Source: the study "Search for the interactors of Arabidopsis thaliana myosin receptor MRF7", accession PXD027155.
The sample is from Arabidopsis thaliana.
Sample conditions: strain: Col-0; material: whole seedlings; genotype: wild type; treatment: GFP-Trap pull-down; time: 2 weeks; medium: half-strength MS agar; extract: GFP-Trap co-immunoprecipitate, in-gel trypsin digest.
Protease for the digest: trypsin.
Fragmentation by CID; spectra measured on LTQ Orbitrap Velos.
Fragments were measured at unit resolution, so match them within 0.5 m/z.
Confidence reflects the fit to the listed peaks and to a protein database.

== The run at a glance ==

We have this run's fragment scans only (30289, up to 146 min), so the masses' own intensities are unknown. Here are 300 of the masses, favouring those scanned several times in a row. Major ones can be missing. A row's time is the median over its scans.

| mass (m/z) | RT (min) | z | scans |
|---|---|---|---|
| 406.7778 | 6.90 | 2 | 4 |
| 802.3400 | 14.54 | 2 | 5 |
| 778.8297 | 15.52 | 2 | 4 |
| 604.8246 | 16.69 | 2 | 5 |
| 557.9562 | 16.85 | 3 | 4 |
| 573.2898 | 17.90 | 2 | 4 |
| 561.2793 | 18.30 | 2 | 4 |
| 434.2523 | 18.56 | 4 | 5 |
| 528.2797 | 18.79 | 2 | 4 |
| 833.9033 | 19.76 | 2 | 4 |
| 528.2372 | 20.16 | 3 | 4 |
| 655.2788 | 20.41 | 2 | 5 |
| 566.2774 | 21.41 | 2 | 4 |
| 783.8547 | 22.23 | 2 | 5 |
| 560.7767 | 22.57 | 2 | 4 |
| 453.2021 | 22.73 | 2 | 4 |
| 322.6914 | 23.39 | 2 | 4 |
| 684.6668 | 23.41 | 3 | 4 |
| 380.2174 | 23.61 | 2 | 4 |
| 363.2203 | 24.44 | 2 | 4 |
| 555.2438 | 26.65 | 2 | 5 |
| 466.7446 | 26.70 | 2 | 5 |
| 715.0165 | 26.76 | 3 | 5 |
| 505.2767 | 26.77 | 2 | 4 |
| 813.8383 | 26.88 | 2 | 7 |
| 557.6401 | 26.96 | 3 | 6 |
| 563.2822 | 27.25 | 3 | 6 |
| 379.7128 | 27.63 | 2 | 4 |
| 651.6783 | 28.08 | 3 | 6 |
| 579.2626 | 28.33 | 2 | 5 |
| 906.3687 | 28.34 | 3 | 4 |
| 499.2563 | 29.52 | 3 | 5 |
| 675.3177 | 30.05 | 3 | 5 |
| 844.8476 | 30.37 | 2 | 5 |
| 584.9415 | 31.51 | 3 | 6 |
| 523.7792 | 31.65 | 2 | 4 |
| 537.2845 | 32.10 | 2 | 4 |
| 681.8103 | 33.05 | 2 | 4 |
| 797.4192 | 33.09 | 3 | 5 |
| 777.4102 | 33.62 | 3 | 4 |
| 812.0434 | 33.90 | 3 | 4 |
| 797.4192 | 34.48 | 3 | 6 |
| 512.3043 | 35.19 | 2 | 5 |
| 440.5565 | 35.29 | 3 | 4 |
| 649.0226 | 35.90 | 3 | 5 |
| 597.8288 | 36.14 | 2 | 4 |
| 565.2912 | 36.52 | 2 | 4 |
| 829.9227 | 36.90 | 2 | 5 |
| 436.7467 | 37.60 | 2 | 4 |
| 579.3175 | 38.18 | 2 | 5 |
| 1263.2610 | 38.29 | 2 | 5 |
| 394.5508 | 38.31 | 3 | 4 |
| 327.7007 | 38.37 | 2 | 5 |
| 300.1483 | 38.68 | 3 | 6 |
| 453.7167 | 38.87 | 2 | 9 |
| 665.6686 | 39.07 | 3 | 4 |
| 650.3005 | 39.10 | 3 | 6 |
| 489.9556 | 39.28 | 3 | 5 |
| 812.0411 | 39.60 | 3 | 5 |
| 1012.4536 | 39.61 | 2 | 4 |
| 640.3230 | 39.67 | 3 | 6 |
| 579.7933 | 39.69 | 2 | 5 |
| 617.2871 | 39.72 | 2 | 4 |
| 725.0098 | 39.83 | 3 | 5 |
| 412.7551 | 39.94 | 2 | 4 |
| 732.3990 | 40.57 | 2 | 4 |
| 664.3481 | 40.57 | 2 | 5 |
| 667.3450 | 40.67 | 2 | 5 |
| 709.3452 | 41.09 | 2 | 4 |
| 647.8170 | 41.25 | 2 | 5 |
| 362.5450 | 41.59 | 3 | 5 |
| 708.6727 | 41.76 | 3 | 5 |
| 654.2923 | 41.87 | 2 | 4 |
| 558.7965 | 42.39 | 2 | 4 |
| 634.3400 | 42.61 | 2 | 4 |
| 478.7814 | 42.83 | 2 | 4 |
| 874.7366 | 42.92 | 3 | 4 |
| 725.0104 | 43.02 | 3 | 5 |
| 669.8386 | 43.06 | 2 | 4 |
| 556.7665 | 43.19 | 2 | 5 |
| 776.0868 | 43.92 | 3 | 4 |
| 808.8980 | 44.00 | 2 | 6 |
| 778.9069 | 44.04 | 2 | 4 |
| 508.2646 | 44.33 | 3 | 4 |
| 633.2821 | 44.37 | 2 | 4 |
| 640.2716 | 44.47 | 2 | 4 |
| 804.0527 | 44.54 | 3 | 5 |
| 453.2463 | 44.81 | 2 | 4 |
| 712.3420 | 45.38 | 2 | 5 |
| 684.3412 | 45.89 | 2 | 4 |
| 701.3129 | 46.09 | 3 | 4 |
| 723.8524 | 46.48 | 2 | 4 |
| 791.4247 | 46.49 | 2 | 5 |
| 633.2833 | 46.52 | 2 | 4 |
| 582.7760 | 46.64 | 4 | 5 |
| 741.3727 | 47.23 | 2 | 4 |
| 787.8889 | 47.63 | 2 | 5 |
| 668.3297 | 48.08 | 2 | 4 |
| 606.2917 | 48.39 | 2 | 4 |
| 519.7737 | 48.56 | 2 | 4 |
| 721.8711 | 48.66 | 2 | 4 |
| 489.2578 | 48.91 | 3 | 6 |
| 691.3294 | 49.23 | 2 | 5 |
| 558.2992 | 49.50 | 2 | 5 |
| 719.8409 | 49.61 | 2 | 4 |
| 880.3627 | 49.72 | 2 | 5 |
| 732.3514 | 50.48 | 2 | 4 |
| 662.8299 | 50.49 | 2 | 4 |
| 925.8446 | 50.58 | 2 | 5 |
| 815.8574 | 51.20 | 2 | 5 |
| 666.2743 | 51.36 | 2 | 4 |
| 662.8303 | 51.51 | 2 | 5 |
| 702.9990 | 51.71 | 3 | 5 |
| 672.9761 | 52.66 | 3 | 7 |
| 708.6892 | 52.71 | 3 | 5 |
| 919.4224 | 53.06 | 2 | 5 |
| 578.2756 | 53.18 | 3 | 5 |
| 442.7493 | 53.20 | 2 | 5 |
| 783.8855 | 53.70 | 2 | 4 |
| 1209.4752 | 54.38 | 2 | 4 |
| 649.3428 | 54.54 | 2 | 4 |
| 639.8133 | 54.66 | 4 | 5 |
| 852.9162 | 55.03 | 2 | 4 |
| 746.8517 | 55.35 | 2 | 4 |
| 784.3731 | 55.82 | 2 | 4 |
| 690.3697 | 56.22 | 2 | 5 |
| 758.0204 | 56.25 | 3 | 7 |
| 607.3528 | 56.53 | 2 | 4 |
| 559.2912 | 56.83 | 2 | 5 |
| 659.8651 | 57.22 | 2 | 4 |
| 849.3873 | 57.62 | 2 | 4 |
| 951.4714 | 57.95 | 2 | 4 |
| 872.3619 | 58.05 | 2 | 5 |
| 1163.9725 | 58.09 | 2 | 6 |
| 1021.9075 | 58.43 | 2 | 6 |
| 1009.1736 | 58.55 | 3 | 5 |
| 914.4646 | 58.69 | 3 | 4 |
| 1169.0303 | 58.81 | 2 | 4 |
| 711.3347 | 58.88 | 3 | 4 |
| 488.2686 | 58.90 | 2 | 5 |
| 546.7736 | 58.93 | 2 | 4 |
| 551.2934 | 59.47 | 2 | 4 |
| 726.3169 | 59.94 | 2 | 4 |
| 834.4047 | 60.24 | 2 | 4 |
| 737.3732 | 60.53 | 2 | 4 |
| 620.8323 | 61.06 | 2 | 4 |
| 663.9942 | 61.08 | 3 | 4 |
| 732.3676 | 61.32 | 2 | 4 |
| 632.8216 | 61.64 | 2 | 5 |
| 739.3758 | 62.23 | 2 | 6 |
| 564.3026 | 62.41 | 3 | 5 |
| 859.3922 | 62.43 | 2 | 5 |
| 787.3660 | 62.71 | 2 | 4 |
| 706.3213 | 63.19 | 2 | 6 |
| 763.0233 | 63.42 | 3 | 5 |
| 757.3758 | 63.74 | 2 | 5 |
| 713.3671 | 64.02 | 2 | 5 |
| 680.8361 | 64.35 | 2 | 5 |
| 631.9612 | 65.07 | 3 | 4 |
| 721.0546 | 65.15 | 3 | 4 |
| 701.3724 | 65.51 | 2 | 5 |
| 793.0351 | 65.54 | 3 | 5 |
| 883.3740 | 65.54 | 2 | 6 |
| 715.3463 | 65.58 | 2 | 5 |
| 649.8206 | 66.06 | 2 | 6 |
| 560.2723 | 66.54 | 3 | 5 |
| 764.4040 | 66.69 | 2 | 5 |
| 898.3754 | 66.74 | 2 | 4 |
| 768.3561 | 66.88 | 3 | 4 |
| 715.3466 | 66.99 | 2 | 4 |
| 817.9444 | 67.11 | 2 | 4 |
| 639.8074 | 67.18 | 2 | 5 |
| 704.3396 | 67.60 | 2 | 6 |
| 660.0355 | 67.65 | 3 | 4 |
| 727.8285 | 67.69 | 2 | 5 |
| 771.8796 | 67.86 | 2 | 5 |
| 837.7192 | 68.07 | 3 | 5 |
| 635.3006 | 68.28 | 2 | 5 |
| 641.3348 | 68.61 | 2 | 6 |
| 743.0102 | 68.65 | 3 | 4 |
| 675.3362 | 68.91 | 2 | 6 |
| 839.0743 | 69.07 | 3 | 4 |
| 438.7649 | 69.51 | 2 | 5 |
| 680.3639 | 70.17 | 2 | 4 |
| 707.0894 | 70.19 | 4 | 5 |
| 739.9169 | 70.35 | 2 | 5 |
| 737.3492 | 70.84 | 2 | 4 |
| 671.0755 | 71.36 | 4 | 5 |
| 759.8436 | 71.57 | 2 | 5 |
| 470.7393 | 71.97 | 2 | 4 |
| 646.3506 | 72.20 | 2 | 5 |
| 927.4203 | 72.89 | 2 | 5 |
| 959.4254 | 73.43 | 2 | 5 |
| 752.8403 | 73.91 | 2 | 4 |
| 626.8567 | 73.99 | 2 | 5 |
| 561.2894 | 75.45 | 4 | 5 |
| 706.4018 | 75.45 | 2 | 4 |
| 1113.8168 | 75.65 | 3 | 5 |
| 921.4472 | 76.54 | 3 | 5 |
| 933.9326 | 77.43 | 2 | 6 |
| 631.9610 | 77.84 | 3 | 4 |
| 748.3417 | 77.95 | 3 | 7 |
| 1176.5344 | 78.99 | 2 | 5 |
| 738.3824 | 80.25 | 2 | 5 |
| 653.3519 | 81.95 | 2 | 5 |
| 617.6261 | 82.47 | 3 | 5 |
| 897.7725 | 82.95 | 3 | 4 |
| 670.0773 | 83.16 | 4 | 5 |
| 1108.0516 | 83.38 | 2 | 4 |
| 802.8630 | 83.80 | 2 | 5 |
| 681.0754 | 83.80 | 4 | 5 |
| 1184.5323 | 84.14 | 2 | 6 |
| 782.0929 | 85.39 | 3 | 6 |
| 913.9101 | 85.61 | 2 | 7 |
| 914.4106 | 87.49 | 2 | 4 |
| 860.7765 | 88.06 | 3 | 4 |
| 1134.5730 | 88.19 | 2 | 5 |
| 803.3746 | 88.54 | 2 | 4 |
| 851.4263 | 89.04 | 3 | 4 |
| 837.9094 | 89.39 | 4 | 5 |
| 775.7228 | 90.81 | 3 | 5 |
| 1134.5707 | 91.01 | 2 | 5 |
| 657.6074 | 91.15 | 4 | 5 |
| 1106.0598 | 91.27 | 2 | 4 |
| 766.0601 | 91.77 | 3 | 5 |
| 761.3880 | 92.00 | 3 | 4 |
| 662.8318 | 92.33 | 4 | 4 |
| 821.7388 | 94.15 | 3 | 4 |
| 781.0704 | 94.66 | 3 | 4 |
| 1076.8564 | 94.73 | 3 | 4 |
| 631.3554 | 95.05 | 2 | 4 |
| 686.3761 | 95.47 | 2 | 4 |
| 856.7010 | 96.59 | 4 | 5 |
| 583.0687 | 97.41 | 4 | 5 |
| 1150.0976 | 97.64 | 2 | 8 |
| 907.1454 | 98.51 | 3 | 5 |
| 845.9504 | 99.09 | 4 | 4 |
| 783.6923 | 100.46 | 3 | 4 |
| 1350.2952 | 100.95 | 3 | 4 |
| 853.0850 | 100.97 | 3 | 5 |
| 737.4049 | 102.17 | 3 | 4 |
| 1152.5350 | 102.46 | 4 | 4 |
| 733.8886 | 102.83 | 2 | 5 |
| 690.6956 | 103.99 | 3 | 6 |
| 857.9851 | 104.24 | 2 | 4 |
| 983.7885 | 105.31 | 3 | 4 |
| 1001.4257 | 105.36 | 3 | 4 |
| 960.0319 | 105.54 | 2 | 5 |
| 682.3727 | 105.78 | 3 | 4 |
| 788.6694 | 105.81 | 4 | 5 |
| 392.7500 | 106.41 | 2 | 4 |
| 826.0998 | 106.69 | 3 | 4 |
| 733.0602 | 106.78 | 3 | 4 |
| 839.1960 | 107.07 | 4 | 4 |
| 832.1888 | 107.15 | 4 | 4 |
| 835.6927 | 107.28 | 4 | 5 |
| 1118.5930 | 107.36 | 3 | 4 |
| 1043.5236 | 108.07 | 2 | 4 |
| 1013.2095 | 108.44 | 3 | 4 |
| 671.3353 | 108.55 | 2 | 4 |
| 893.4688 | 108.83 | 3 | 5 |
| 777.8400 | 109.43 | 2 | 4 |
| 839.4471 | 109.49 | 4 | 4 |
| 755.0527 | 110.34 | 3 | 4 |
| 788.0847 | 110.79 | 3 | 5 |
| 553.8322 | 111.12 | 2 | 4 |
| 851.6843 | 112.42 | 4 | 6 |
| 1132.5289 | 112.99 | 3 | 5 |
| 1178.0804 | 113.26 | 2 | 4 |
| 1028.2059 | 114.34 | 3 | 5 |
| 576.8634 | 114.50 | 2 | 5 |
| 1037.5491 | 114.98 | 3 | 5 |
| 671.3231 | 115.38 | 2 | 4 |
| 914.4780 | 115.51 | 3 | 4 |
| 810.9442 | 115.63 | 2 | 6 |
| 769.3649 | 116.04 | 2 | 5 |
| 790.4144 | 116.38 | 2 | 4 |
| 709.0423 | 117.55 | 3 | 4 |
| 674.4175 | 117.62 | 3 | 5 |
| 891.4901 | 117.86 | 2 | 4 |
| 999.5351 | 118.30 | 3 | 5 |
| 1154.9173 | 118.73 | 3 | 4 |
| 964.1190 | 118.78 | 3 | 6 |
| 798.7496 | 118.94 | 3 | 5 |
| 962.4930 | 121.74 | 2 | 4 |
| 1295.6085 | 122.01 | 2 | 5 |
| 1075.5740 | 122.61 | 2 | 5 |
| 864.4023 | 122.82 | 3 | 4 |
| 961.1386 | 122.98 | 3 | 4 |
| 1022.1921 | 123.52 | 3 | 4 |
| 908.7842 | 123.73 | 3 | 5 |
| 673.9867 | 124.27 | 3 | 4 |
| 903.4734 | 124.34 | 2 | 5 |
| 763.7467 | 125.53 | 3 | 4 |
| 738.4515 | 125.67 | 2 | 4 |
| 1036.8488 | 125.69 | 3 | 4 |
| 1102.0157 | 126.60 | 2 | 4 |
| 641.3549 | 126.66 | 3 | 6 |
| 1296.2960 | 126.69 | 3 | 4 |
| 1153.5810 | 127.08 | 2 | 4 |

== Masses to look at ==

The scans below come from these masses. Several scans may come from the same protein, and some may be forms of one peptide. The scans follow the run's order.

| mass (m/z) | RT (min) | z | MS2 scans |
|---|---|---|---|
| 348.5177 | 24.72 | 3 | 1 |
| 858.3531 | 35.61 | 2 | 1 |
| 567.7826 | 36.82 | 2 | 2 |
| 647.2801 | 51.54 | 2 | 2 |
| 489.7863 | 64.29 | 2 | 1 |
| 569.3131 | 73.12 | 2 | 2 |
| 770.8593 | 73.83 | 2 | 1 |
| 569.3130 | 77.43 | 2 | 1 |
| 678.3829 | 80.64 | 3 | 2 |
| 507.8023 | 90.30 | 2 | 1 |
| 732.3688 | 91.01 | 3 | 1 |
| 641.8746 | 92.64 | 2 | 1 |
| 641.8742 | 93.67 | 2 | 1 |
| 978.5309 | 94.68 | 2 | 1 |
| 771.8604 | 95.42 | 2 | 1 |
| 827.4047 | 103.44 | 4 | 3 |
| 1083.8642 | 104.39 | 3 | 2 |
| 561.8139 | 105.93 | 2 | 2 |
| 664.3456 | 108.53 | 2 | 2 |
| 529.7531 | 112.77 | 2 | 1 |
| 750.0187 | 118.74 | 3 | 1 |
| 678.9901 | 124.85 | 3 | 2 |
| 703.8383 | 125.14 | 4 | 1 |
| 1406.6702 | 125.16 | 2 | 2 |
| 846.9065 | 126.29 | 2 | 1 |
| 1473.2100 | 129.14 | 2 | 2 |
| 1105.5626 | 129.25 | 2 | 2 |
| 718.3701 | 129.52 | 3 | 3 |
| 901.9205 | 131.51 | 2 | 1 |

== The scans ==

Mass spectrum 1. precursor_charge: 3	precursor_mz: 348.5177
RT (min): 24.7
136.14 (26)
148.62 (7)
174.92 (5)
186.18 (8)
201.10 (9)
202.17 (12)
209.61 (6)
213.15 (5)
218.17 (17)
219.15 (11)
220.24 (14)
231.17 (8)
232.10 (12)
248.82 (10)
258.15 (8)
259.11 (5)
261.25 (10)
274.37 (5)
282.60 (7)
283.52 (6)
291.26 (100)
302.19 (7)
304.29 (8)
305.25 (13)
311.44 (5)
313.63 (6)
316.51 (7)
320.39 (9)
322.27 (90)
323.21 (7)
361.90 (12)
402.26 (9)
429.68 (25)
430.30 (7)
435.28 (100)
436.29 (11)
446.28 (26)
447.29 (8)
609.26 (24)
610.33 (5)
Assigned peaks: 435.28 y3; 322.27 y2; 446.28 b4; 136.14 imm. Y; 429.68 y6^2+; 609.26 b5; 218.17 y3^2+; 305.25 b5^2+ or y2-17; 361.90 b6^2+; 436.29 y3 iso1; 186.18 b2; 447.29 b4 iso1; 610.33 b5 iso1
Top candidate: GKYPYIM[Oxidation]R [0.99]

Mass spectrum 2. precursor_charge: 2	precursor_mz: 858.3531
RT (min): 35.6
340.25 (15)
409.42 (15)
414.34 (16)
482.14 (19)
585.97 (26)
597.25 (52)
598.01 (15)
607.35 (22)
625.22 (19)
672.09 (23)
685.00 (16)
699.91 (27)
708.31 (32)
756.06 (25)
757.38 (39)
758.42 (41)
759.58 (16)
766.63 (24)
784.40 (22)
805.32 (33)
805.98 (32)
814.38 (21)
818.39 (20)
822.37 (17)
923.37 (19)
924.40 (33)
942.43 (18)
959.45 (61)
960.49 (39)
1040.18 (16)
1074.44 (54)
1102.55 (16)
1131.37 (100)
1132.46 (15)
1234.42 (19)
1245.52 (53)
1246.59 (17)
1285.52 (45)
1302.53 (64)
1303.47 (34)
Assigned peaks: none
Top candidate: unknown

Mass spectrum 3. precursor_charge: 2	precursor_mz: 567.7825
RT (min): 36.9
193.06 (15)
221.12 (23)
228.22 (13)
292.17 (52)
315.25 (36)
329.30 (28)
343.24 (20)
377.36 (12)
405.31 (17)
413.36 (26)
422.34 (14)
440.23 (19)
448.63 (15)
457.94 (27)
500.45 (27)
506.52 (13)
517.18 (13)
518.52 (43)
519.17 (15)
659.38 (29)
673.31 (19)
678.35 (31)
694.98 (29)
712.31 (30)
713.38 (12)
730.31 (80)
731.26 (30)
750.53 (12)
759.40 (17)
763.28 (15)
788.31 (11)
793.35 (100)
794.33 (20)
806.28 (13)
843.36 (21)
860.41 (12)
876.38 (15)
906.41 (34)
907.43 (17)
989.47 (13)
Assigned peaks: 730.31 y7; 292.17 b3; 731.26 y7 iso1; 712.31 y7-18; 329.30 y3; 457.94 y9^2+; 221.12 b2; 843.36 y8; 673.31 y6; 405.31 b4; 193.06 a2; 422.34 y8^2+; 806.28 b8; 377.36 a4; 713.38 y7-18 iso1; 788.31 b8-18
Top candidate: GYALGTD[Carbamidomethyl]APGR [0.60]

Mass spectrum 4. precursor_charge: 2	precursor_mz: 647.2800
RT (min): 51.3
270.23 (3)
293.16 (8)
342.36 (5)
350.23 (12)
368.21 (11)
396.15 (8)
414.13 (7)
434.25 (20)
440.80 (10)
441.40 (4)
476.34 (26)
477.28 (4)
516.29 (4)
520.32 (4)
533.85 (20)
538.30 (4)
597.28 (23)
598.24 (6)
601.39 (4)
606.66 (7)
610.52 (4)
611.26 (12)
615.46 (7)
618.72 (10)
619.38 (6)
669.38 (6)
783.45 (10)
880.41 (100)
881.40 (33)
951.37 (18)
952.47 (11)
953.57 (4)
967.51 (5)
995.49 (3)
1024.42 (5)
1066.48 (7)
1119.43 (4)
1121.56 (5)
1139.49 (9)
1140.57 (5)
Assigned peaks: none
Top candidate: no peptide assigned

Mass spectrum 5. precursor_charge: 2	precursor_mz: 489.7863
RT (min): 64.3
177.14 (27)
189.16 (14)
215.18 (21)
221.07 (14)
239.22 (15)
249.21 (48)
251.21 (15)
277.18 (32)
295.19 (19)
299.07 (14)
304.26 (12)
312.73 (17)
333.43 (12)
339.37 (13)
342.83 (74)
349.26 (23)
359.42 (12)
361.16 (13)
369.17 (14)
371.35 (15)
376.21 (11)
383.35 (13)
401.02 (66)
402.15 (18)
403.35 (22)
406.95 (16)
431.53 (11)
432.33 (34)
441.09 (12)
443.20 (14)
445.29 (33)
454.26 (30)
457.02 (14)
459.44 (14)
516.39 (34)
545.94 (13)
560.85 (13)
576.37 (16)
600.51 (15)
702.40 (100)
Assigned peaks: 702.40 y6; 249.21 a2; 516.39 y4; 445.29 b4-18; 277.18 b2; 403.35 y3; 576.37 b5; 304.26 y2
Top candidate: YLSVIVER [0.95]

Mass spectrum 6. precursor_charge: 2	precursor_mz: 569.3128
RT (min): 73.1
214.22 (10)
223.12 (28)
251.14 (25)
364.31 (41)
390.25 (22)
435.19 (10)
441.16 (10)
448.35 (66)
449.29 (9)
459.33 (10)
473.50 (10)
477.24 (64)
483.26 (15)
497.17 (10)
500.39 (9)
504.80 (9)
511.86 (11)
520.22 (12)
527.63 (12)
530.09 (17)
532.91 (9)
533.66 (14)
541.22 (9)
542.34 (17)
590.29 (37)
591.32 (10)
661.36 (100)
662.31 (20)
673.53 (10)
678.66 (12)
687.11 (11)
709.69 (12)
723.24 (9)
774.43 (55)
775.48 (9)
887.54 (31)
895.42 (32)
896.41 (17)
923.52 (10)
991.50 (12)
Assigned peaks: 661.36 y6; 477.24 y4 or b4; 774.43 y7; 364.31 b3; 590.29 y5; 887.54 y8; 223.12 a2; 251.14 b2; 390.25 y3; 662.31 y6 iso1; 991.50 b9; 591.32 y5 iso1; 459.33 b4-18; 775.48 y7 iso1
Top candidate: SYLIAISGE[Carbamidomethyl]K [0.75]

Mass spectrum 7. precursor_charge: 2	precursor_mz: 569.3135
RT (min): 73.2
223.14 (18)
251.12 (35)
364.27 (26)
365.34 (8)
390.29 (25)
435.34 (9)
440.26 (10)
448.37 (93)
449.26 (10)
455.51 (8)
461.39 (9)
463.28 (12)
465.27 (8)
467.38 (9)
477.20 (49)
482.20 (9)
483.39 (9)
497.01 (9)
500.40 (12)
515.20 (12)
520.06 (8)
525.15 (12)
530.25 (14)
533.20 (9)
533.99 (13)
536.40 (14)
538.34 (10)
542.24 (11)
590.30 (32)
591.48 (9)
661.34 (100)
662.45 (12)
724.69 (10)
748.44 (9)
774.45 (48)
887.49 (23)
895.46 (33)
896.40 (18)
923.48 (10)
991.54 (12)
Assigned peaks: 661.34 y6; 477.20 y4; 774.45 y7; 251.12 b2; 590.30 y5; 364.27 b3; 390.29 y3; 887.49 y8; 223.14 a2; 530.25 b5-18; 662.45 y6 iso1; 991.54 b9; 591.48 y5 iso1; 748.44 b7; 365.34 b3 iso1
Top candidate: SYLIAISGE[Carbamidomethyl]K [0.75]

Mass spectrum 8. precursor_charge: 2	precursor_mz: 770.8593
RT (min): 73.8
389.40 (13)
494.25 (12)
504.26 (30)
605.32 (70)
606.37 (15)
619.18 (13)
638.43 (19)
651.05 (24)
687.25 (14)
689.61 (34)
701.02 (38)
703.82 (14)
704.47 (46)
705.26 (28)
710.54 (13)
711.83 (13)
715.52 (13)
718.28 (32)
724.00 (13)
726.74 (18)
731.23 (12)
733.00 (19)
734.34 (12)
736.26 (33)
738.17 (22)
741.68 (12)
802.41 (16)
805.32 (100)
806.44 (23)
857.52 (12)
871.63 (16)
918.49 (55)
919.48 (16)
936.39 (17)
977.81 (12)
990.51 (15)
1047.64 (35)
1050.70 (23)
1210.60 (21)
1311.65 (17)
Assigned peaks: 805.32 y7; 605.32 y5; 918.49 y8; 704.47 y6; 1047.64 y9; 736.26 b6; 718.28 b6-18; 504.26 y4; 806.44 y7 iso1; 1210.60 y10; 936.39 b8; 1311.65 y11; 919.48 y8 iso1; 606.37 y5 iso1; 494.25 b4
Top candidate: NDTM[Dioxidation]ELTVTDIEK [0.90]

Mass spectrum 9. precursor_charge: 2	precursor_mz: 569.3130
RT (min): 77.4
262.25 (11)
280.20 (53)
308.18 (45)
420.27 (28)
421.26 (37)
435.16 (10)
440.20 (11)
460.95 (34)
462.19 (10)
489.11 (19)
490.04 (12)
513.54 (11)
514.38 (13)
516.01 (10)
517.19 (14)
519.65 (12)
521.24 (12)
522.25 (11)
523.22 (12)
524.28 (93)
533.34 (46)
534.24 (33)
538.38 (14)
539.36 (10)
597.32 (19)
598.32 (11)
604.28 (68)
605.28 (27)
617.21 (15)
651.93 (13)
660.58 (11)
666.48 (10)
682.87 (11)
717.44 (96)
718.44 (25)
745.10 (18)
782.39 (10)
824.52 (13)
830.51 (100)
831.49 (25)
Assigned peaks: 830.51 y8; 717.44 y7; 604.28 y6; 280.20 a2; 533.34 y5; 308.18 b2; 421.26 b3; 420.27 y4; 831.49 y8 iso1
Top candidate: [Carbamidomethyl]-SYLIAISGEK [0.55]

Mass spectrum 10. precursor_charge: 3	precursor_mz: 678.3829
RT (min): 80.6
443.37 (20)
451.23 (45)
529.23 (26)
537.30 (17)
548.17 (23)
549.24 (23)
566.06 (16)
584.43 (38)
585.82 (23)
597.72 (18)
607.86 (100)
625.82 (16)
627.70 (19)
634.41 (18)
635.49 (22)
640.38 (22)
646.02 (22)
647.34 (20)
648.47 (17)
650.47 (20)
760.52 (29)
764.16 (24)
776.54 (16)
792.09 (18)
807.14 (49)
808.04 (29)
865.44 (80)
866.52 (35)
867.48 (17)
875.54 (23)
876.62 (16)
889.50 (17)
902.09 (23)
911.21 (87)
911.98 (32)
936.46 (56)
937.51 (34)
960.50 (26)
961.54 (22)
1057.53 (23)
Assigned peaks: 607.86 y16^3+; 911.21 y16^2+; 865.44 y7; 936.46 y8; 807.14 y14^2+; 451.23 y3; 866.52 y7 iso1; 937.51 y8 iso1; 960.50 b9 or y17^2+; 875.54 y15^2+; 549.24 b10^2+ or y4-17; 902.09 y16-18^2+; 635.49 b12^2+; 647.34 y5-18; 792.09 b15^2+; 889.50 b8; 537.30 y9^2+; 776.54 b7
Top candidate: IVAHNQLLAHATVVDLYR [0.99]

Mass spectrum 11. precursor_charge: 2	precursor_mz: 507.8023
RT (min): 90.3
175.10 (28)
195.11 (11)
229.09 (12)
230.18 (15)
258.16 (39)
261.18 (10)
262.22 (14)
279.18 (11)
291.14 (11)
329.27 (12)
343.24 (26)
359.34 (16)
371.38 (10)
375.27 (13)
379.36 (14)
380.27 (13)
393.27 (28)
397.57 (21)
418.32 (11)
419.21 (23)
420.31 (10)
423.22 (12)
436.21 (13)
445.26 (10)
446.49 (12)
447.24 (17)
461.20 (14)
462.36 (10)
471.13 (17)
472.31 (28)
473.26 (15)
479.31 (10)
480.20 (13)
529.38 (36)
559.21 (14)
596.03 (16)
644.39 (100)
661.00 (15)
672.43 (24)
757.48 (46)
Assigned peaks: 644.39 y6; 757.48 y7; 258.16 b3; 529.38 y5; 175.10 y1; 472.31 y4; 343.24 a4; 359.34 y3; 230.18 a3; 379.36 y7^2+; 371.38 b4
Top candidate: SGLIDGLIAR [0.99]

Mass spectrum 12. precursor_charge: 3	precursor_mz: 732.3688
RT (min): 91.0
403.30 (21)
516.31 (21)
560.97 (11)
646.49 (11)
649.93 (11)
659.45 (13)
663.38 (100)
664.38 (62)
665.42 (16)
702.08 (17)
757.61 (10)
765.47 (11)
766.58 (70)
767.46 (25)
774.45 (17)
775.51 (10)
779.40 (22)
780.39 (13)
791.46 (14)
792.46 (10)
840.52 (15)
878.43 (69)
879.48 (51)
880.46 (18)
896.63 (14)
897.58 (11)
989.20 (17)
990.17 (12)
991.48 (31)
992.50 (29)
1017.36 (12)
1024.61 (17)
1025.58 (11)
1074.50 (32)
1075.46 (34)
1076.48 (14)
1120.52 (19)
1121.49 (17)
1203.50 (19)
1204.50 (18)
Assigned peaks: 878.43 y7; 991.48 y8; 1203.50 y10
Top candidate: [Acetyl]-MM[Oxidation]WLC[Carbamidomethyl]VIVILQDM[Oxidation]GQKR [0.55]; or [Acetyl]-M[Oxidation]MWLC[Carbamidomethyl]VIVILQDM[Oxidation]GQKR [0.35]
Localization is not certain.

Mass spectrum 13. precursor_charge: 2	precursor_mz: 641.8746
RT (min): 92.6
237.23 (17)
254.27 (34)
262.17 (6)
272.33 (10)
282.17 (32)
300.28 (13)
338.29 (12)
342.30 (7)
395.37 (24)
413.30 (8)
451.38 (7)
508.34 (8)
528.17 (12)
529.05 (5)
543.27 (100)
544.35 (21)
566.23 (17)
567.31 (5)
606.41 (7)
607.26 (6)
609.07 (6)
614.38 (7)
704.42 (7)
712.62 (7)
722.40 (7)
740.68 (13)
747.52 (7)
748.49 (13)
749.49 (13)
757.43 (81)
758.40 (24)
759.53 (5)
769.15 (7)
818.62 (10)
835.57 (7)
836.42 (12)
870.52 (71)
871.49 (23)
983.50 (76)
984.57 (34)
Assigned peaks: 543.27 y5; 757.43 y7; 983.50 y9; 870.52 y8; 984.57 y9 iso1; 282.17 b2-18; 758.40 y7 iso1; 395.37 b3-18; 871.49 y8 iso1; 544.35 y5 iso1; 300.28 b2; 272.33 y5^2+ or a2; 413.30 b3; 508.34 b4-18; 722.40 b6-18; 262.17 y2
Top candidate: E[Carbamidomethyl]IIIDVPLASR [0.70]

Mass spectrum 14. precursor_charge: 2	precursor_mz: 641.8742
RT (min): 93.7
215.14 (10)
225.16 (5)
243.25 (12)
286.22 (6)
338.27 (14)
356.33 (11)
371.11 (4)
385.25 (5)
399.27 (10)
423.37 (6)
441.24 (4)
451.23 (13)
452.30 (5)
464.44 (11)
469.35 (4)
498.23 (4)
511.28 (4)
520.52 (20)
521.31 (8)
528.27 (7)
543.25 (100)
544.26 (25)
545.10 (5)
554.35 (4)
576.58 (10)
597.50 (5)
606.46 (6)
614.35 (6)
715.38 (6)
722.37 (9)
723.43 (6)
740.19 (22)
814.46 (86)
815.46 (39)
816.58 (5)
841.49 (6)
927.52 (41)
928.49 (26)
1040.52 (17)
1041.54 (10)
Assigned peaks: 543.25 y5; 814.46 y7; 927.52 y8; 815.46 y7 iso1; 928.49 y8 iso1; 544.26 y5 iso1; 740.19 b6; 1040.52 y9; 338.27 b3-18; 451.23 b4-18; 243.25 b2; 356.33 b3; 464.44 y8^2+; 1041.54 y9 iso1; 215.14 a2; 722.37 b6-18; 723.43 b6-18 iso1; 452.30 b4-18 iso1; 225.16 b2-18; 441.24 a4; 469.35 b4
Top candidate: EIIID[Carbamidomethyl]VPLASR [0.40]

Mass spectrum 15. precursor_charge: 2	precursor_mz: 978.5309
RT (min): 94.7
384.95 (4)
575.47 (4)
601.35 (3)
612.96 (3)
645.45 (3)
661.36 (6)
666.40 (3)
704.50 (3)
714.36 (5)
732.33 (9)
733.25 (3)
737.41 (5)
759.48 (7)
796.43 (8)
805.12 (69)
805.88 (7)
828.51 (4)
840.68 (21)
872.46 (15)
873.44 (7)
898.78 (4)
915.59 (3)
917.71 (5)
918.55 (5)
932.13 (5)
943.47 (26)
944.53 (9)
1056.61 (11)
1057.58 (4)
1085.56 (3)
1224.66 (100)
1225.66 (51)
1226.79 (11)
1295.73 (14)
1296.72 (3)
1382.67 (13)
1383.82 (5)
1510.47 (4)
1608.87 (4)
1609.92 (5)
Assigned peaks: 1224.66 y11; 805.12 y15^2+; 1225.66 y11 iso1; 943.47 y8; 840.68 y16^2+; 872.46 y7; 1295.73 y12; 1382.67 b14 or y13; 1056.61 y9; 944.53 y8 iso1; 732.33 b7; 759.48 y6; 873.44 y7 iso1; 661.36 b6; 1609.92 y15 iso1; 714.36 b7-18; 1608.87 y15; 1057.58 y9 iso1; 645.45 y5; 733.25 b7 iso1; 612.96 y11^2+; 1296.72 y12 iso1
Top candidate: LYAPESAPALALNAQIE[Carbamidomethyl]K [0.70]

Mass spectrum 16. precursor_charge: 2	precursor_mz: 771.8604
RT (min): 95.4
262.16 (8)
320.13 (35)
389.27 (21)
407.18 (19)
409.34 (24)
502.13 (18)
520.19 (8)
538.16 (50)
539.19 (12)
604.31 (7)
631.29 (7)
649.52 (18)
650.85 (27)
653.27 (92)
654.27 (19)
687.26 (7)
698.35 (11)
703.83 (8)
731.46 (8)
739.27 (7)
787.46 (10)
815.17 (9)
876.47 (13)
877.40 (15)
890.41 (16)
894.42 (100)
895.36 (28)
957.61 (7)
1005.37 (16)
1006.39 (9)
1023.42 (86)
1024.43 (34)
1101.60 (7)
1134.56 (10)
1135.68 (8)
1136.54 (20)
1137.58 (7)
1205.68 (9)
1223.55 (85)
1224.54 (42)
Assigned peaks: 894.42 y7; 653.27 y5; 1023.42 y8; 1223.55 y10; 538.16 y4; 1224.54 y10 iso1; 320.13 b2; 1024.43 y8 iso1; 895.36 y7 iso1; 409.34 y3; 389.27 b3-18; 1136.54 y9; 654.27 y5 iso1; 407.18 b3; 502.13 b4-18; 1005.37 b8; 890.41 b7; 877.40 y7-17; 876.47 y7-18; 539.19 y4 iso1; 698.35 y11^2+; 1134.56 b9; 262.16 y2; 1135.68 b9 iso1; 631.29 b5-18; 1137.58 y9 iso1
Top candidate: FD[Carbamidomethyl]SLEQLDEFSR [0.75]; or [Carbamidomethyl]-FDSLEQLDEFSR [0.15]
Localization is not certain.

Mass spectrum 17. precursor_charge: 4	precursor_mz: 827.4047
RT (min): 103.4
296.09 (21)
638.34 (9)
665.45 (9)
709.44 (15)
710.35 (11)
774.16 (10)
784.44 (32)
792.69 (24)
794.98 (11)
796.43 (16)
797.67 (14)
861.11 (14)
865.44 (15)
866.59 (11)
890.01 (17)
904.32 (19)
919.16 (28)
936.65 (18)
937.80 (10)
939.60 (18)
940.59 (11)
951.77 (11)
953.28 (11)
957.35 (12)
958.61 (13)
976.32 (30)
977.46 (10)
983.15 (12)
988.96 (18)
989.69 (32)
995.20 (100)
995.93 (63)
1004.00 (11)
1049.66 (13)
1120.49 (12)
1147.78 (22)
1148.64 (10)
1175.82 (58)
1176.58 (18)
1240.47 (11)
Assigned peaks: 995.20 y27^3+; 1175.82 y20^2+; 784.44 y20^3+; 976.32 y26^3+; 919.16 y24^3+; 296.09 a2; 904.32 y15^2+; 939.60 y16^2+; 988.96 y17^2+; 936.65 y8; 890.01 y23^3+; 865.44 y7; 861.11 y22^3+; 1049.66 y28^3+; 957.35 b9; 1240.47 y21^2+; 866.59 y7 iso1; 937.80 y8 iso1; 665.45 y5
Top candidate: C[Carbamidomethyl]YGGDSSTEPYIVAHNQLLAH[Carbamidomethyl]ATVVDLYR [0.40]; or C[Carbamidomethyl]YGGDSSTEPYIVAH[Carbamidomethyl]NQLLAHATVVDLYR [0.25]
Localization is not certain.

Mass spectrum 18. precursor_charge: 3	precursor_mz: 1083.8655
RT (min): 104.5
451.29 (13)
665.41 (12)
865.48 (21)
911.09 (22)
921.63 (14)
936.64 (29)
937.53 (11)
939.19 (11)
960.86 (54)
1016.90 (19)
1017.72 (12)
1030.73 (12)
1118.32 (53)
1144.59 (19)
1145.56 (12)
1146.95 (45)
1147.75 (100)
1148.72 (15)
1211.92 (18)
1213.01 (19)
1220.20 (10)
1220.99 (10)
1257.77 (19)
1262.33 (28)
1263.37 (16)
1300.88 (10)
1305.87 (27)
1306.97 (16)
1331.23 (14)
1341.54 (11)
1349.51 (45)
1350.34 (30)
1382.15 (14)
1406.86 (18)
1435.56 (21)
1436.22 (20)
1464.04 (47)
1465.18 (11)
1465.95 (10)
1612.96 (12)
Compared with scan 10, this peptide measures about 1216.45 Da heavier. Shared peaks include scan 10's y3, y7, y8 and y16^2+.
Assigned peaks: 960.86 y17^2+; 1464.04 y27^2+; 1349.51 y24^2+; 1146.95 y20^2+; 936.64 y8; 1262.33 y22^2+; 1305.87 y23^2+; 911.09 y16^2+; 865.48 y7; 1435.56 y26^2+; 1144.59 y10; 1257.77 y11; 1016.90 y18^2+; 1211.92 y21^2+; 1406.86 y25^2+; 451.29 y3; 1145.56 y10 iso1; 1030.73 y28^3+; 1612.96 y14; 665.41 y5; 937.53 y8 iso1
Top candidate: C[Carbamidomethyl]YGGDSSTEPYIVAHNQLLAHATVVDLYR [0.99]

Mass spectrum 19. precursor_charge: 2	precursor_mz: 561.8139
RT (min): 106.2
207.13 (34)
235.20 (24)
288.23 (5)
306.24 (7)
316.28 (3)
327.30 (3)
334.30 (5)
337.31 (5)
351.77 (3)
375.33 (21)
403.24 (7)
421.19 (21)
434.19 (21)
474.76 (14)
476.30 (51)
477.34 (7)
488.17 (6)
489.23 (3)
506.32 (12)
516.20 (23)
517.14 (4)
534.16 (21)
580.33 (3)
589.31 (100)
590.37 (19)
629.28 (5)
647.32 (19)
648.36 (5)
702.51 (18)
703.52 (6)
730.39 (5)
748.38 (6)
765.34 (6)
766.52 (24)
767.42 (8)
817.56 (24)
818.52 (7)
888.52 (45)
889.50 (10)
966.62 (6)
Assigned peaks: 589.31 y5; 476.30 y4; 888.52 y8; 207.13 a2; 235.20 b2; 817.56 y7; 516.20 b5-18; 375.33 y3; 421.19 b4; 534.16 b5; 647.32 b6; 590.37 y5 iso1; 702.51 y6; 506.32 a5; 889.50 y8 iso1; 403.24 b4-18; 477.34 y4 iso1; 818.52 y7 iso1; 306.24 b3; 703.52 y6 iso1; 748.38 b7; 648.36 b6 iso1; 629.28 b6-18; 730.39 b7-18; 517.14 b5-18 iso1; 351.77 y6^2+
Top candidate: SFADIITSIR [0.99]

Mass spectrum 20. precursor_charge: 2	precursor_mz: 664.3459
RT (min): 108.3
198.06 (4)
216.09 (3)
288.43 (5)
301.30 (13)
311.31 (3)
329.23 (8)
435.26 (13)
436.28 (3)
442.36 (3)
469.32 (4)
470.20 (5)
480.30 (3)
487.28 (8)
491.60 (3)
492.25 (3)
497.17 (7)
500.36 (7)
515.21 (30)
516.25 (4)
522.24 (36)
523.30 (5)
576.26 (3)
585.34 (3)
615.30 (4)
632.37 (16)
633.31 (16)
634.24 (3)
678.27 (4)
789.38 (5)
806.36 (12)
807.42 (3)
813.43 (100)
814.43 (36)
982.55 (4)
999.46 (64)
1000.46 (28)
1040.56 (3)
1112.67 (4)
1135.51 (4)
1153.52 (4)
Assigned peaks: 813.43 y6; 999.46 y7; 522.24 y4; 814.43 y6 iso1; 515.21 b5; 1000.46 y7 iso1; 633.31 y5-17; 632.37 y5-18; 301.30 a4; 435.26 y3; 806.36 b7; 329.23 b4; 487.28 a5; 497.17 b5-18; 500.36 y7^2+; 523.30 y4 iso1; 789.38 b7-17; 1153.52 b10; 678.27 b6; 1135.51 b10-18; 516.25 b5 iso1; 198.06 b3-18; 1112.67 y8; 982.55 y7-17; 585.34 y9^2+; 216.09 b3; 576.26 y9-18^2+; 1040.56 b9; 807.42 b7 iso1; 436.28 y3 iso1; 634.24 y5-17 iso1
Top candidate: ASGLWYQSFLR [0.99]

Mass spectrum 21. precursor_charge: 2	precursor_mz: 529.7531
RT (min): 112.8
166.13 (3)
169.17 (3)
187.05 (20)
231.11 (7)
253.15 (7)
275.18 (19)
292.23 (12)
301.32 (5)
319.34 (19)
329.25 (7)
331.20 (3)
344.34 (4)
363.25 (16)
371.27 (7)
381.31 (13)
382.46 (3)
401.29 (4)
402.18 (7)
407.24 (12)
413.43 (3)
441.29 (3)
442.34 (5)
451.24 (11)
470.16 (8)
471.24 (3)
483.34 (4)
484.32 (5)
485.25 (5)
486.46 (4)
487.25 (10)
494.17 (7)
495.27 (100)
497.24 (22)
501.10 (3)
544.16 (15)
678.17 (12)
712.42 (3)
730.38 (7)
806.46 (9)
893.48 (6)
Against scan 20, the neutral mass is about 269.19 Da lighter. The peaks in common include that scan's b4 and b7. Moved by the same mass: scan 20's y3 to 166.13 (y1 here), y4 to 253.15 (y2 here), y6 to 544.16 (y4 here), y7 to 730.38 (y5 here).
Assigned peaks: 497.24 b5-18; 363.25 y3-18; 544.16 y4; 381.31 y3; 806.46 b7; 329.25 b4; 253.15 y2; 730.38 y5; 893.48 b8; 301.32 a4; 382.46 y3 iso1; 712.42 y5-18; 166.13 y1
Top candidate: ASGLWYQSF [0.99]

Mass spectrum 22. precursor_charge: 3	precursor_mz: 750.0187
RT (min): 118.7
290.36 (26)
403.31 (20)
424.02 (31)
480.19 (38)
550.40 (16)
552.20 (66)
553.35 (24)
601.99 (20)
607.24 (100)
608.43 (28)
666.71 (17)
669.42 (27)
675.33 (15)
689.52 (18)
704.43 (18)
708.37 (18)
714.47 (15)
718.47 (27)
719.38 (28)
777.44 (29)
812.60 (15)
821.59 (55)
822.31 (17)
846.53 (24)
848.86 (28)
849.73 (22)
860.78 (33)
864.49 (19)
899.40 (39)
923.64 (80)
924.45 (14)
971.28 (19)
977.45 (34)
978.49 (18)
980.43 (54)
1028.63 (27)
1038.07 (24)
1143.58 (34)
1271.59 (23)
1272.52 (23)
Assigned peaks: 607.24 y5; 923.64 b15^2+; 552.20 b4; 821.59 b13^2+; 980.43 b16^2+; 899.40 y7; 977.45 b8; 1143.58 y9; 777.44 b6; 719.38 y6-17; 608.43 y5 iso1; 848.86 y14^2+; 1028.63 y8 or b17-18^2+; 718.47 y6-18; 290.36 y2; 846.53 b7-18; 1272.52 y10 iso1; 1271.59 y10; 601.99 b10-18^2+; 403.31 y3; 864.49 b7; 978.49 b8 iso1; 550.40 y4; 675.33 b11^2+; 812.60 b13-18^2+
Top candidate: HWDLPQSLQDEYEGFLDR [0.99]

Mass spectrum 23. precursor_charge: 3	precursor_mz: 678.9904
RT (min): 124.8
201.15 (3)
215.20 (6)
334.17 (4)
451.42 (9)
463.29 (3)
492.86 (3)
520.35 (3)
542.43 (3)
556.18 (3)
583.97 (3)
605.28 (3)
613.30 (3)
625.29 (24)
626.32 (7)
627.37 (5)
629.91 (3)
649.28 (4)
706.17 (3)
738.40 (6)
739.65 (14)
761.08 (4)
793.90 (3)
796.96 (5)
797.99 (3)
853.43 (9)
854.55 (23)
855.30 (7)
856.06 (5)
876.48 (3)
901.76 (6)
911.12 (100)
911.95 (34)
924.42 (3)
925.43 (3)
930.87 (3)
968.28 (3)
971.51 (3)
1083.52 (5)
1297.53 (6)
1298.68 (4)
Assigned peaks: 911.12 y14^2+; 625.29 y4; 854.55 y13^2+; 739.65 y11^2+; 853.43 y6; 451.42 y3; 626.32 y4 iso1; 1297.53 b11; 738.40 y5; 215.20 b2; 796.96 y12^2+; 649.28 b11^2+; 1298.68 b11 iso1; 924.42 y7; 706.17 b12^2+; 930.87 b15^2+
Top candidate: TIIDDFKDYADLC[Propionamide]FER [0.90]

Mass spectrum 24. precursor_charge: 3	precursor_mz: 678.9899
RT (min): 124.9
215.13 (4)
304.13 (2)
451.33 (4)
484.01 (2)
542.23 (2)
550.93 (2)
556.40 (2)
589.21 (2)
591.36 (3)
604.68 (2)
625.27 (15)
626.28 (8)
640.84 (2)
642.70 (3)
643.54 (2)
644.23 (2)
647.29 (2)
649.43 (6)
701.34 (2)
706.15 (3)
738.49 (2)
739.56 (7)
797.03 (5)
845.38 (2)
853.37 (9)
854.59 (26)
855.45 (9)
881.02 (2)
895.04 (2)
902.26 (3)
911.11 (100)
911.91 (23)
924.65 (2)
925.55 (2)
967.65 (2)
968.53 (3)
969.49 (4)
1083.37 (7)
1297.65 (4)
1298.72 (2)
The same precursor as scan 23 and at about the same time. Shared peaks include that scan's y4, y5, y6, y7, y11^2+, y12^2+, y13^2+ and y14^2+.
Assigned peaks: 911.11 y14^2+; 854.59 y13^2+; 625.27 y4; 853.37 y6; 739.56 y11^2+; 649.43 b11^2+; 797.03 y12^2+; 451.33 y3; 215.13 b2; 1297.65 b11; 706.15 b12^2+; 738.49 y5; 924.65 y7; 556.40 b9^2+; 845.38 y13-18^2+; 1298.72 b11 iso1
Top candidate: TIIDDFKDYADLC[Propionamide]FER [0.75]

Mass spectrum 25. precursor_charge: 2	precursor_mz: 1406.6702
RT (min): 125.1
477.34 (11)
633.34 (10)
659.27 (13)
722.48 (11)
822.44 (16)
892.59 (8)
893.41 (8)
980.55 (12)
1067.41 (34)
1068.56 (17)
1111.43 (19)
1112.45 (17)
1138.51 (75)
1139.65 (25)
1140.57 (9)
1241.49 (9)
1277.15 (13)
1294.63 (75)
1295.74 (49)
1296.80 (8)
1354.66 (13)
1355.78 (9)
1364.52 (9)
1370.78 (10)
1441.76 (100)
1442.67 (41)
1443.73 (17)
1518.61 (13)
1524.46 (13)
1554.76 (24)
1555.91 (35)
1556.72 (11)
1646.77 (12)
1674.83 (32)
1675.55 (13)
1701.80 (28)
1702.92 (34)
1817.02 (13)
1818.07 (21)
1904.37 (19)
Assigned peaks: 1441.76 y14; 1138.51 y11; 1294.63 y13; 1295.74 y13 iso1; 1442.67 y14 iso1; 1702.92 y16 iso1; 1067.41 y10; 1674.83 b14; 1701.80 y16; 1139.65 y11 iso1; 1554.76 y15; 1111.43 b9; 1068.56 y10 iso1; 822.44 y7; 659.27 y6; 1817.02 y17; 1354.66 b11-17; 1518.61 b12; 980.55 y9; 1646.77 a14; 633.34 b5; 1241.49 b10-17; 1355.78 b11-17 iso1; 893.41 y8
Top candidate: FNKQDFESDFIFGVASSAYQIEGGR [0.99]

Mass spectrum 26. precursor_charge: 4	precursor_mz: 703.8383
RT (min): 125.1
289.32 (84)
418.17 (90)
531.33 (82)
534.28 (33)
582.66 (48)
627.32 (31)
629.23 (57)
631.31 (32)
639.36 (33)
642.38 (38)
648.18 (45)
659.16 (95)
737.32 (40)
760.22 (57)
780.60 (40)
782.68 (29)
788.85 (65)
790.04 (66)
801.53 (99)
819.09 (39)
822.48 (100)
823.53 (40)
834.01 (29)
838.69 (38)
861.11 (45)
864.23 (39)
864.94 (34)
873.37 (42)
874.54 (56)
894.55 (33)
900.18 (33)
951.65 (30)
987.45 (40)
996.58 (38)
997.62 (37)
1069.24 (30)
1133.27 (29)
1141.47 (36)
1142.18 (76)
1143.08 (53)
Assigned peaks: 822.48 y7; 659.16 y6; 418.17 y4; 289.32 y3; 531.33 y5; 788.85 b13^2+; 760.22 b12^2+; 648.18 y13^2+; 873.37 b15^2+; 823.53 y7 iso1; 780.60 b6; 1141.47 b20^2+; 951.65 b17-18^2+
Top candidate: FNKQDFESDFIFGVASSAYQIEGGR [0.90]

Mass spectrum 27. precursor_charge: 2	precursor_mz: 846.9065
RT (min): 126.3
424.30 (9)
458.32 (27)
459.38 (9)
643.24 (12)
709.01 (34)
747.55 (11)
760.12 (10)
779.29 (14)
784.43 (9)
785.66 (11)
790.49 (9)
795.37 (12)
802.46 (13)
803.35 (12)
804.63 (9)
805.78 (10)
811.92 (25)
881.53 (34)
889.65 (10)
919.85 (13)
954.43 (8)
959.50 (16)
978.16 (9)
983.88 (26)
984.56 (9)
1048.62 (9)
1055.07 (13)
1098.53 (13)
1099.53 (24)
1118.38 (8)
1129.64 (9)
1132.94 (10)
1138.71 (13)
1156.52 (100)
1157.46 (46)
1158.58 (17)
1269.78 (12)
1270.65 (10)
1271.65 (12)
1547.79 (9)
Assigned peaks: 1156.52 y9; 1157.46 y9 iso1; 881.53 y7; 709.01 y11^2+; 458.32 y4; 1099.53 y8; 959.50 b7; 1269.78 y10; 1270.65 y10 iso1; 459.38 y4 iso1; 424.30 b3
Top candidate: EFFLGW[Dioxidation]FM[Oxidation]EPLTK [0.90]

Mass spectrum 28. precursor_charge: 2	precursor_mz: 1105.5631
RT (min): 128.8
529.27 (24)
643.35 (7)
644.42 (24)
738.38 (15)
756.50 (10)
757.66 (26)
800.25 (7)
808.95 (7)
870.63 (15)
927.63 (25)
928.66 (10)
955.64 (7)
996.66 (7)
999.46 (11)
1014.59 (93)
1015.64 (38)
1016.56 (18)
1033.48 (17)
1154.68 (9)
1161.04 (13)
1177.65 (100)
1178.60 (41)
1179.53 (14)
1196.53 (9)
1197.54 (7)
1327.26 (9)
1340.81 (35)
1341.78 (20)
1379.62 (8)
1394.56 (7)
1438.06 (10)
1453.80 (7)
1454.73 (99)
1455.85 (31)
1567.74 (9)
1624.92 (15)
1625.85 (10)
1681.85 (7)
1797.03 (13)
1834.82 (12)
Relative to scan 11, the neutral mass is about 1195.52 Da heavier. Shared peaks include scan 11's y5, y6 and y7. Moved by the same mass: scan 11's b3 to 1453.80 (b13 here).
Assigned peaks: 1177.65 y11; 1454.73 y13; 1014.59 y10; 1178.60 y11 iso1; 1015.64 y10 iso1; 1340.81 y12; 1455.85 y13 iso1; 757.66 y7; 927.63 y9; 529.27 y5; 644.42 y6; 1341.78 y12 iso1; 1033.48 b9; 738.38 b7-18; 1624.92 y15; 870.63 y8; 1797.03 y16; 1834.82 b17-17; 1625.85 y15 iso1; 928.66 y9 iso1; 756.50 b7; 1567.74 y14; 1196.53 b10; 1197.54 b10 iso1; 1681.85 b15; 1453.80 b13; 996.66 y10-18; 643.35 b6
Top candidate: GINED[Carbamidomethyl]GINYYSGLIDGLIAR [0.75]; or GINE[Carbamidomethyl]DGINYYSGLIDGLIAR [0.15]
Localization is not certain.

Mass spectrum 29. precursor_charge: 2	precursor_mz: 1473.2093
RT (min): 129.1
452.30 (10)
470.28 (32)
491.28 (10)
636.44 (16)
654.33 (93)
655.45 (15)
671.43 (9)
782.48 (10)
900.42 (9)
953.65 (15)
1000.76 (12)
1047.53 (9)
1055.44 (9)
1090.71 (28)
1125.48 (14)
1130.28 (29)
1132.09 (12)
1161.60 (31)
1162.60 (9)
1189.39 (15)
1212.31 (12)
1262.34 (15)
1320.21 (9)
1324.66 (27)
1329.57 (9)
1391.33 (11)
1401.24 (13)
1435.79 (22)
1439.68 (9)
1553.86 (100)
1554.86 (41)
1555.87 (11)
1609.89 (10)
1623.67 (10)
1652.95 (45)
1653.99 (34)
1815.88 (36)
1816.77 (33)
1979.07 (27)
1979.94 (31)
Assigned peaks: 1553.86 y14; 654.33 y6; 1652.95 y15; 1554.86 y14 iso1; 1815.88 y16; 1653.99 y15 iso1; 1816.77 y16 iso1; 470.28 y4; 1161.60 y11; 1979.94 y17 iso1; 1130.28 b10; 1090.71 y10; 1979.07 y17; 1324.66 y12; 1435.79 y13-17 or y25-18^2+; 636.44 y6-18; 655.45 y6 iso1; 1262.34 y22^2+; 953.65 y9; 1401.24 y24^2+; 1132.09 y20^2+; 452.30 y4-18; 1162.60 y11 iso1
Top candidate: GSYDFLGLNYYVTQYAHALDPSPPEK [0.99]

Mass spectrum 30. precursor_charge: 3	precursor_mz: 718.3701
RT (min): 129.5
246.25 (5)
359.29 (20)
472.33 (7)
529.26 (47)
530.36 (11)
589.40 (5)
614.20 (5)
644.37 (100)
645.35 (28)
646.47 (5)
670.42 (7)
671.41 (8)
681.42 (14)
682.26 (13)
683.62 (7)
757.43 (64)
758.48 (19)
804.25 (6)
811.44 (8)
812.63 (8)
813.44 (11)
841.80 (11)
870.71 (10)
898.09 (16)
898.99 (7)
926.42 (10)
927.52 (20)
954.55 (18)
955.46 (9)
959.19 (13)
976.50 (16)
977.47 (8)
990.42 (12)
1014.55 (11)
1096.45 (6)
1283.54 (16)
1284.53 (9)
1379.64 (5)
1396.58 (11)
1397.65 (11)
Against scan 11, the neutral mass is about 1138.50 Da heavier. Shared peaks include scan 11's y3, y4, y6 and y7. Moved by the same mass: scan 11's b3 to 1396.58 (b13 here).
Assigned peaks: 644.37 y6; 757.43 y7; 529.26 b5 or y5; 645.35 y6 iso1; 927.52 y9; 359.29 y3; 758.48 y7 iso1; 954.55 b18^2+; 1283.54 b12; 898.09 b17^2+; 976.50 b9; 990.42 b19^2+; 1014.55 y10; 841.80 b16^2+; 813.44 b8 or y15^2+; 1397.65 b13 iso1; 1396.58 b13; 870.71 y16^2+ or y8; 926.42 y17-17^2+ or y17-18^2+; 1284.53 b12 iso1; 977.47 b9 iso1; 472.33 y4; 246.25 y2; 589.40 y11^2+; 1379.64 b13-17; 614.20 b11^2+
Top candidate: GINEDGINYYSGLIDGLIAR [0.99]

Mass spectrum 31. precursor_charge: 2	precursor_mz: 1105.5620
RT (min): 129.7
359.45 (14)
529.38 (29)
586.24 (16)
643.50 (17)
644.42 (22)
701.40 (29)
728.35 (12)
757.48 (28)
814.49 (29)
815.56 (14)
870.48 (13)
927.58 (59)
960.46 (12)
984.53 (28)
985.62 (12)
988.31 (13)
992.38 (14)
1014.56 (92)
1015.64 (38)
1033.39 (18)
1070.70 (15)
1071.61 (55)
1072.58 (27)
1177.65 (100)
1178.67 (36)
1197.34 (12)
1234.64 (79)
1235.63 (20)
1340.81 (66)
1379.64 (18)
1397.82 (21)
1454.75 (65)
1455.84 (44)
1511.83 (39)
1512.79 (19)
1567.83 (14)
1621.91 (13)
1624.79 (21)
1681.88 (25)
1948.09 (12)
Assigned peaks: 1177.65 y11; 1014.56 y10; 1340.81 y12; 1454.75 y13; 927.58 y9; 1455.84 y13 iso1; 1015.64 y10 iso1; 1178.67 y11 iso1; 529.38 y5; 757.48 y7; 1681.88 b15; 644.42 y6; 1624.79 y15; 1033.39 b9; 586.24 b5; 1567.83 y14; 359.45 y3; 870.48 b8 or y8; 728.35 a7; 1948.09 b18-17
Top candidate: GINED[Carbamidomethyl]GINYYSGLIDGLIAR [0.30]; or GINE[Carbamidomethyl]DGINYYSGLIDGLIAR [0.20]; or [Carbamidomethyl]-GINEDGINYYSGLIDGLIAR [0.20]
Localization is not certain.

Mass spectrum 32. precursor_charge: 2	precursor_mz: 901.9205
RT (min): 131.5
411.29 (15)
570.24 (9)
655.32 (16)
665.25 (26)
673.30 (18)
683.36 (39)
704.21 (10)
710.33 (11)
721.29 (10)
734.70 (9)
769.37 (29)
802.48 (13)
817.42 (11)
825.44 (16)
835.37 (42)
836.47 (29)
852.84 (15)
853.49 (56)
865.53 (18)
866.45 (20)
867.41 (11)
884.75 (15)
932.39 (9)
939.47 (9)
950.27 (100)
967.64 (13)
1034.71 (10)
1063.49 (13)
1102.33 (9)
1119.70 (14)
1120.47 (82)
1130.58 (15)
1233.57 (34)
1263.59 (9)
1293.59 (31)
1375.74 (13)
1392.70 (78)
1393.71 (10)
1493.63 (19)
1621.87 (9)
Against scan 29, this peptide measures about 1142.58 Da lighter. Recurring here: scan 29's b10. Shifted by that mass: scan 29's y14 to 411.29 (y3 here), y16 to 673.30 (y5 here).
Assigned peaks: 950.27 y7; 1120.47 y9; 1392.70 b12; 853.49 b8; 835.37 b8-18; 683.36 b6; 1233.57 y10; 1293.59 b11; 665.25 b6-18; 1493.63 b13; 673.30 y5; 655.32 a6 or y5-18; 825.44 a8; 411.29 y3; 1130.58 b10; 1063.49 y8; 967.64 b9; 1375.74 b12-17; 1393.71 b12 iso1; 570.24 b5; 939.47 a9; 932.39 y7-18; 1621.87 b14
Top candidate: GSYDFLGLNYYVTQY [0.99]

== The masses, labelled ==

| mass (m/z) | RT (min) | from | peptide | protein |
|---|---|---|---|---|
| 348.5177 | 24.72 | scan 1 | GKYPYIM[Oxidation]R | TGG2 |
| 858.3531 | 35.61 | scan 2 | unknown | - |
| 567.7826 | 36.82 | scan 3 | GYALGTD[Carbamidomethyl]APGR (uncertain) | TGG2 (or a close relative), if the peptide is right |
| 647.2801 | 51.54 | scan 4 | unknown | - |
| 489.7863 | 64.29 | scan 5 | YLSVIVER | CYP97C1 |
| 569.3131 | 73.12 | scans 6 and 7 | SYLIAISGE[Carbamidomethyl]K (uncertain) | PSAF, if the peptide is right |
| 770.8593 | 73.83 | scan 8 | NDTM[Dioxidation]ELTVTDIEK | ATPD |
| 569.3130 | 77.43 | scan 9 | [Carbamidomethyl]-SYLIAISGEK (uncertain) | PSAF, if the peptide is right |
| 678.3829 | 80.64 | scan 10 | IVAHNQLLAHATVVDLYR | TGG2 |
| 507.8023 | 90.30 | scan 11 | SGLIDGLIAR | TGG2 |
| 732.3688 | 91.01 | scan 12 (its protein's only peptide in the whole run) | [Acetyl]-MM[Oxidation]WLC[Carbamidomethyl]VIVILQDM[Oxidation]GQKR (site uncertain) | Alpha/beta-Hydrolases superfamily protein (A0A1P8BAJ1) (rests on one peptide) |
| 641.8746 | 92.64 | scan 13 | E[Carbamidomethyl]IIIDVPLASR (uncertain) | PSAF, if the peptide is right |
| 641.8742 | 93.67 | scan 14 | EIIID[Carbamidomethyl]VPLASR (only a guess) | PSAF, if the peptide is right |
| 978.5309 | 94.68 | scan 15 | LYAPESAPALALNAQIE[Carbamidomethyl]K (uncertain) | PSAF, if the peptide is right |
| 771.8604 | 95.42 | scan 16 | FD[Carbamidomethyl]SLEQLDEFSR (site uncertain) | psbE |
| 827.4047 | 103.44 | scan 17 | C[Carbamidomethyl]YGGDSSTEPYIVAHNQLLAH[Carbamidomethyl]ATVVDLYR (only a guess) | TGG2, if the peptide is right |
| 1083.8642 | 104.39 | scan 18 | C[Carbamidomethyl]YGGDSSTEPYIVAHNQLLAHATVVDLYR | TGG2 |
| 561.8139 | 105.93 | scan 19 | SFADIITSIR | psbE |
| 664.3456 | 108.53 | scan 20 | ASGLWYQSFLR | TGG2 |
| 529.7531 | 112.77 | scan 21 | ASGLWYQSF | TGG2 |
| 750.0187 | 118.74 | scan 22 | HWDLPQSLQDEYEGFLDR | TGG2 |
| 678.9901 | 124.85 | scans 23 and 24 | TIIDDFKDYADLC[Propionamide]FER | TGG2 |
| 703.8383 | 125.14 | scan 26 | FNKQDFESDFIFGVASSAYQIEGGR | TGG2 |
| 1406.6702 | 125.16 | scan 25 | FNKQDFESDFIFGVASSAYQIEGGR | TGG2 |
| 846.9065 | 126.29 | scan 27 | EFFLGW[Dioxidation]FM[Oxidation]EPLTK | TGG2 (or a close relative) |
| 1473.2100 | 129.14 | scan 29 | GSYDFLGLNYYVTQYAHALDPSPPEK | TGG2 |
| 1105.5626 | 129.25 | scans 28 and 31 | GINED[Carbamidomethyl]GINYYSGLIDGLIAR (site uncertain) | TGG2 |
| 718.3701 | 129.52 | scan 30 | GINEDGINYYSGLIDGLIAR | TGG2 |
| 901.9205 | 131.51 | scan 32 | GSYDFLGLNYYVTQY | TGG2 (or a close relative) |

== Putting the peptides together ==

- Scans 1, 10, 11, 18, 20, 21, 22, 23, 25, 26, 27, 28, 29, 30 and 32: 13 peptides of Myrosinase 2 (TGG2, Q9C5C2). These scans cover residues 50-74, 142-161, 171-204, 244-272, 309-329, 349-374 and 513-523 of its 547 residues. 2 of the peptides could also come from a close relative. Scans 3, 17, 24 and 31 may belong here too.
- Scans 16 and 19: 2 peptides of Cytochrome b559 subunit alpha (psbE, P56779). These scans cover residues 9-18 and 70-81 of its 83 residues.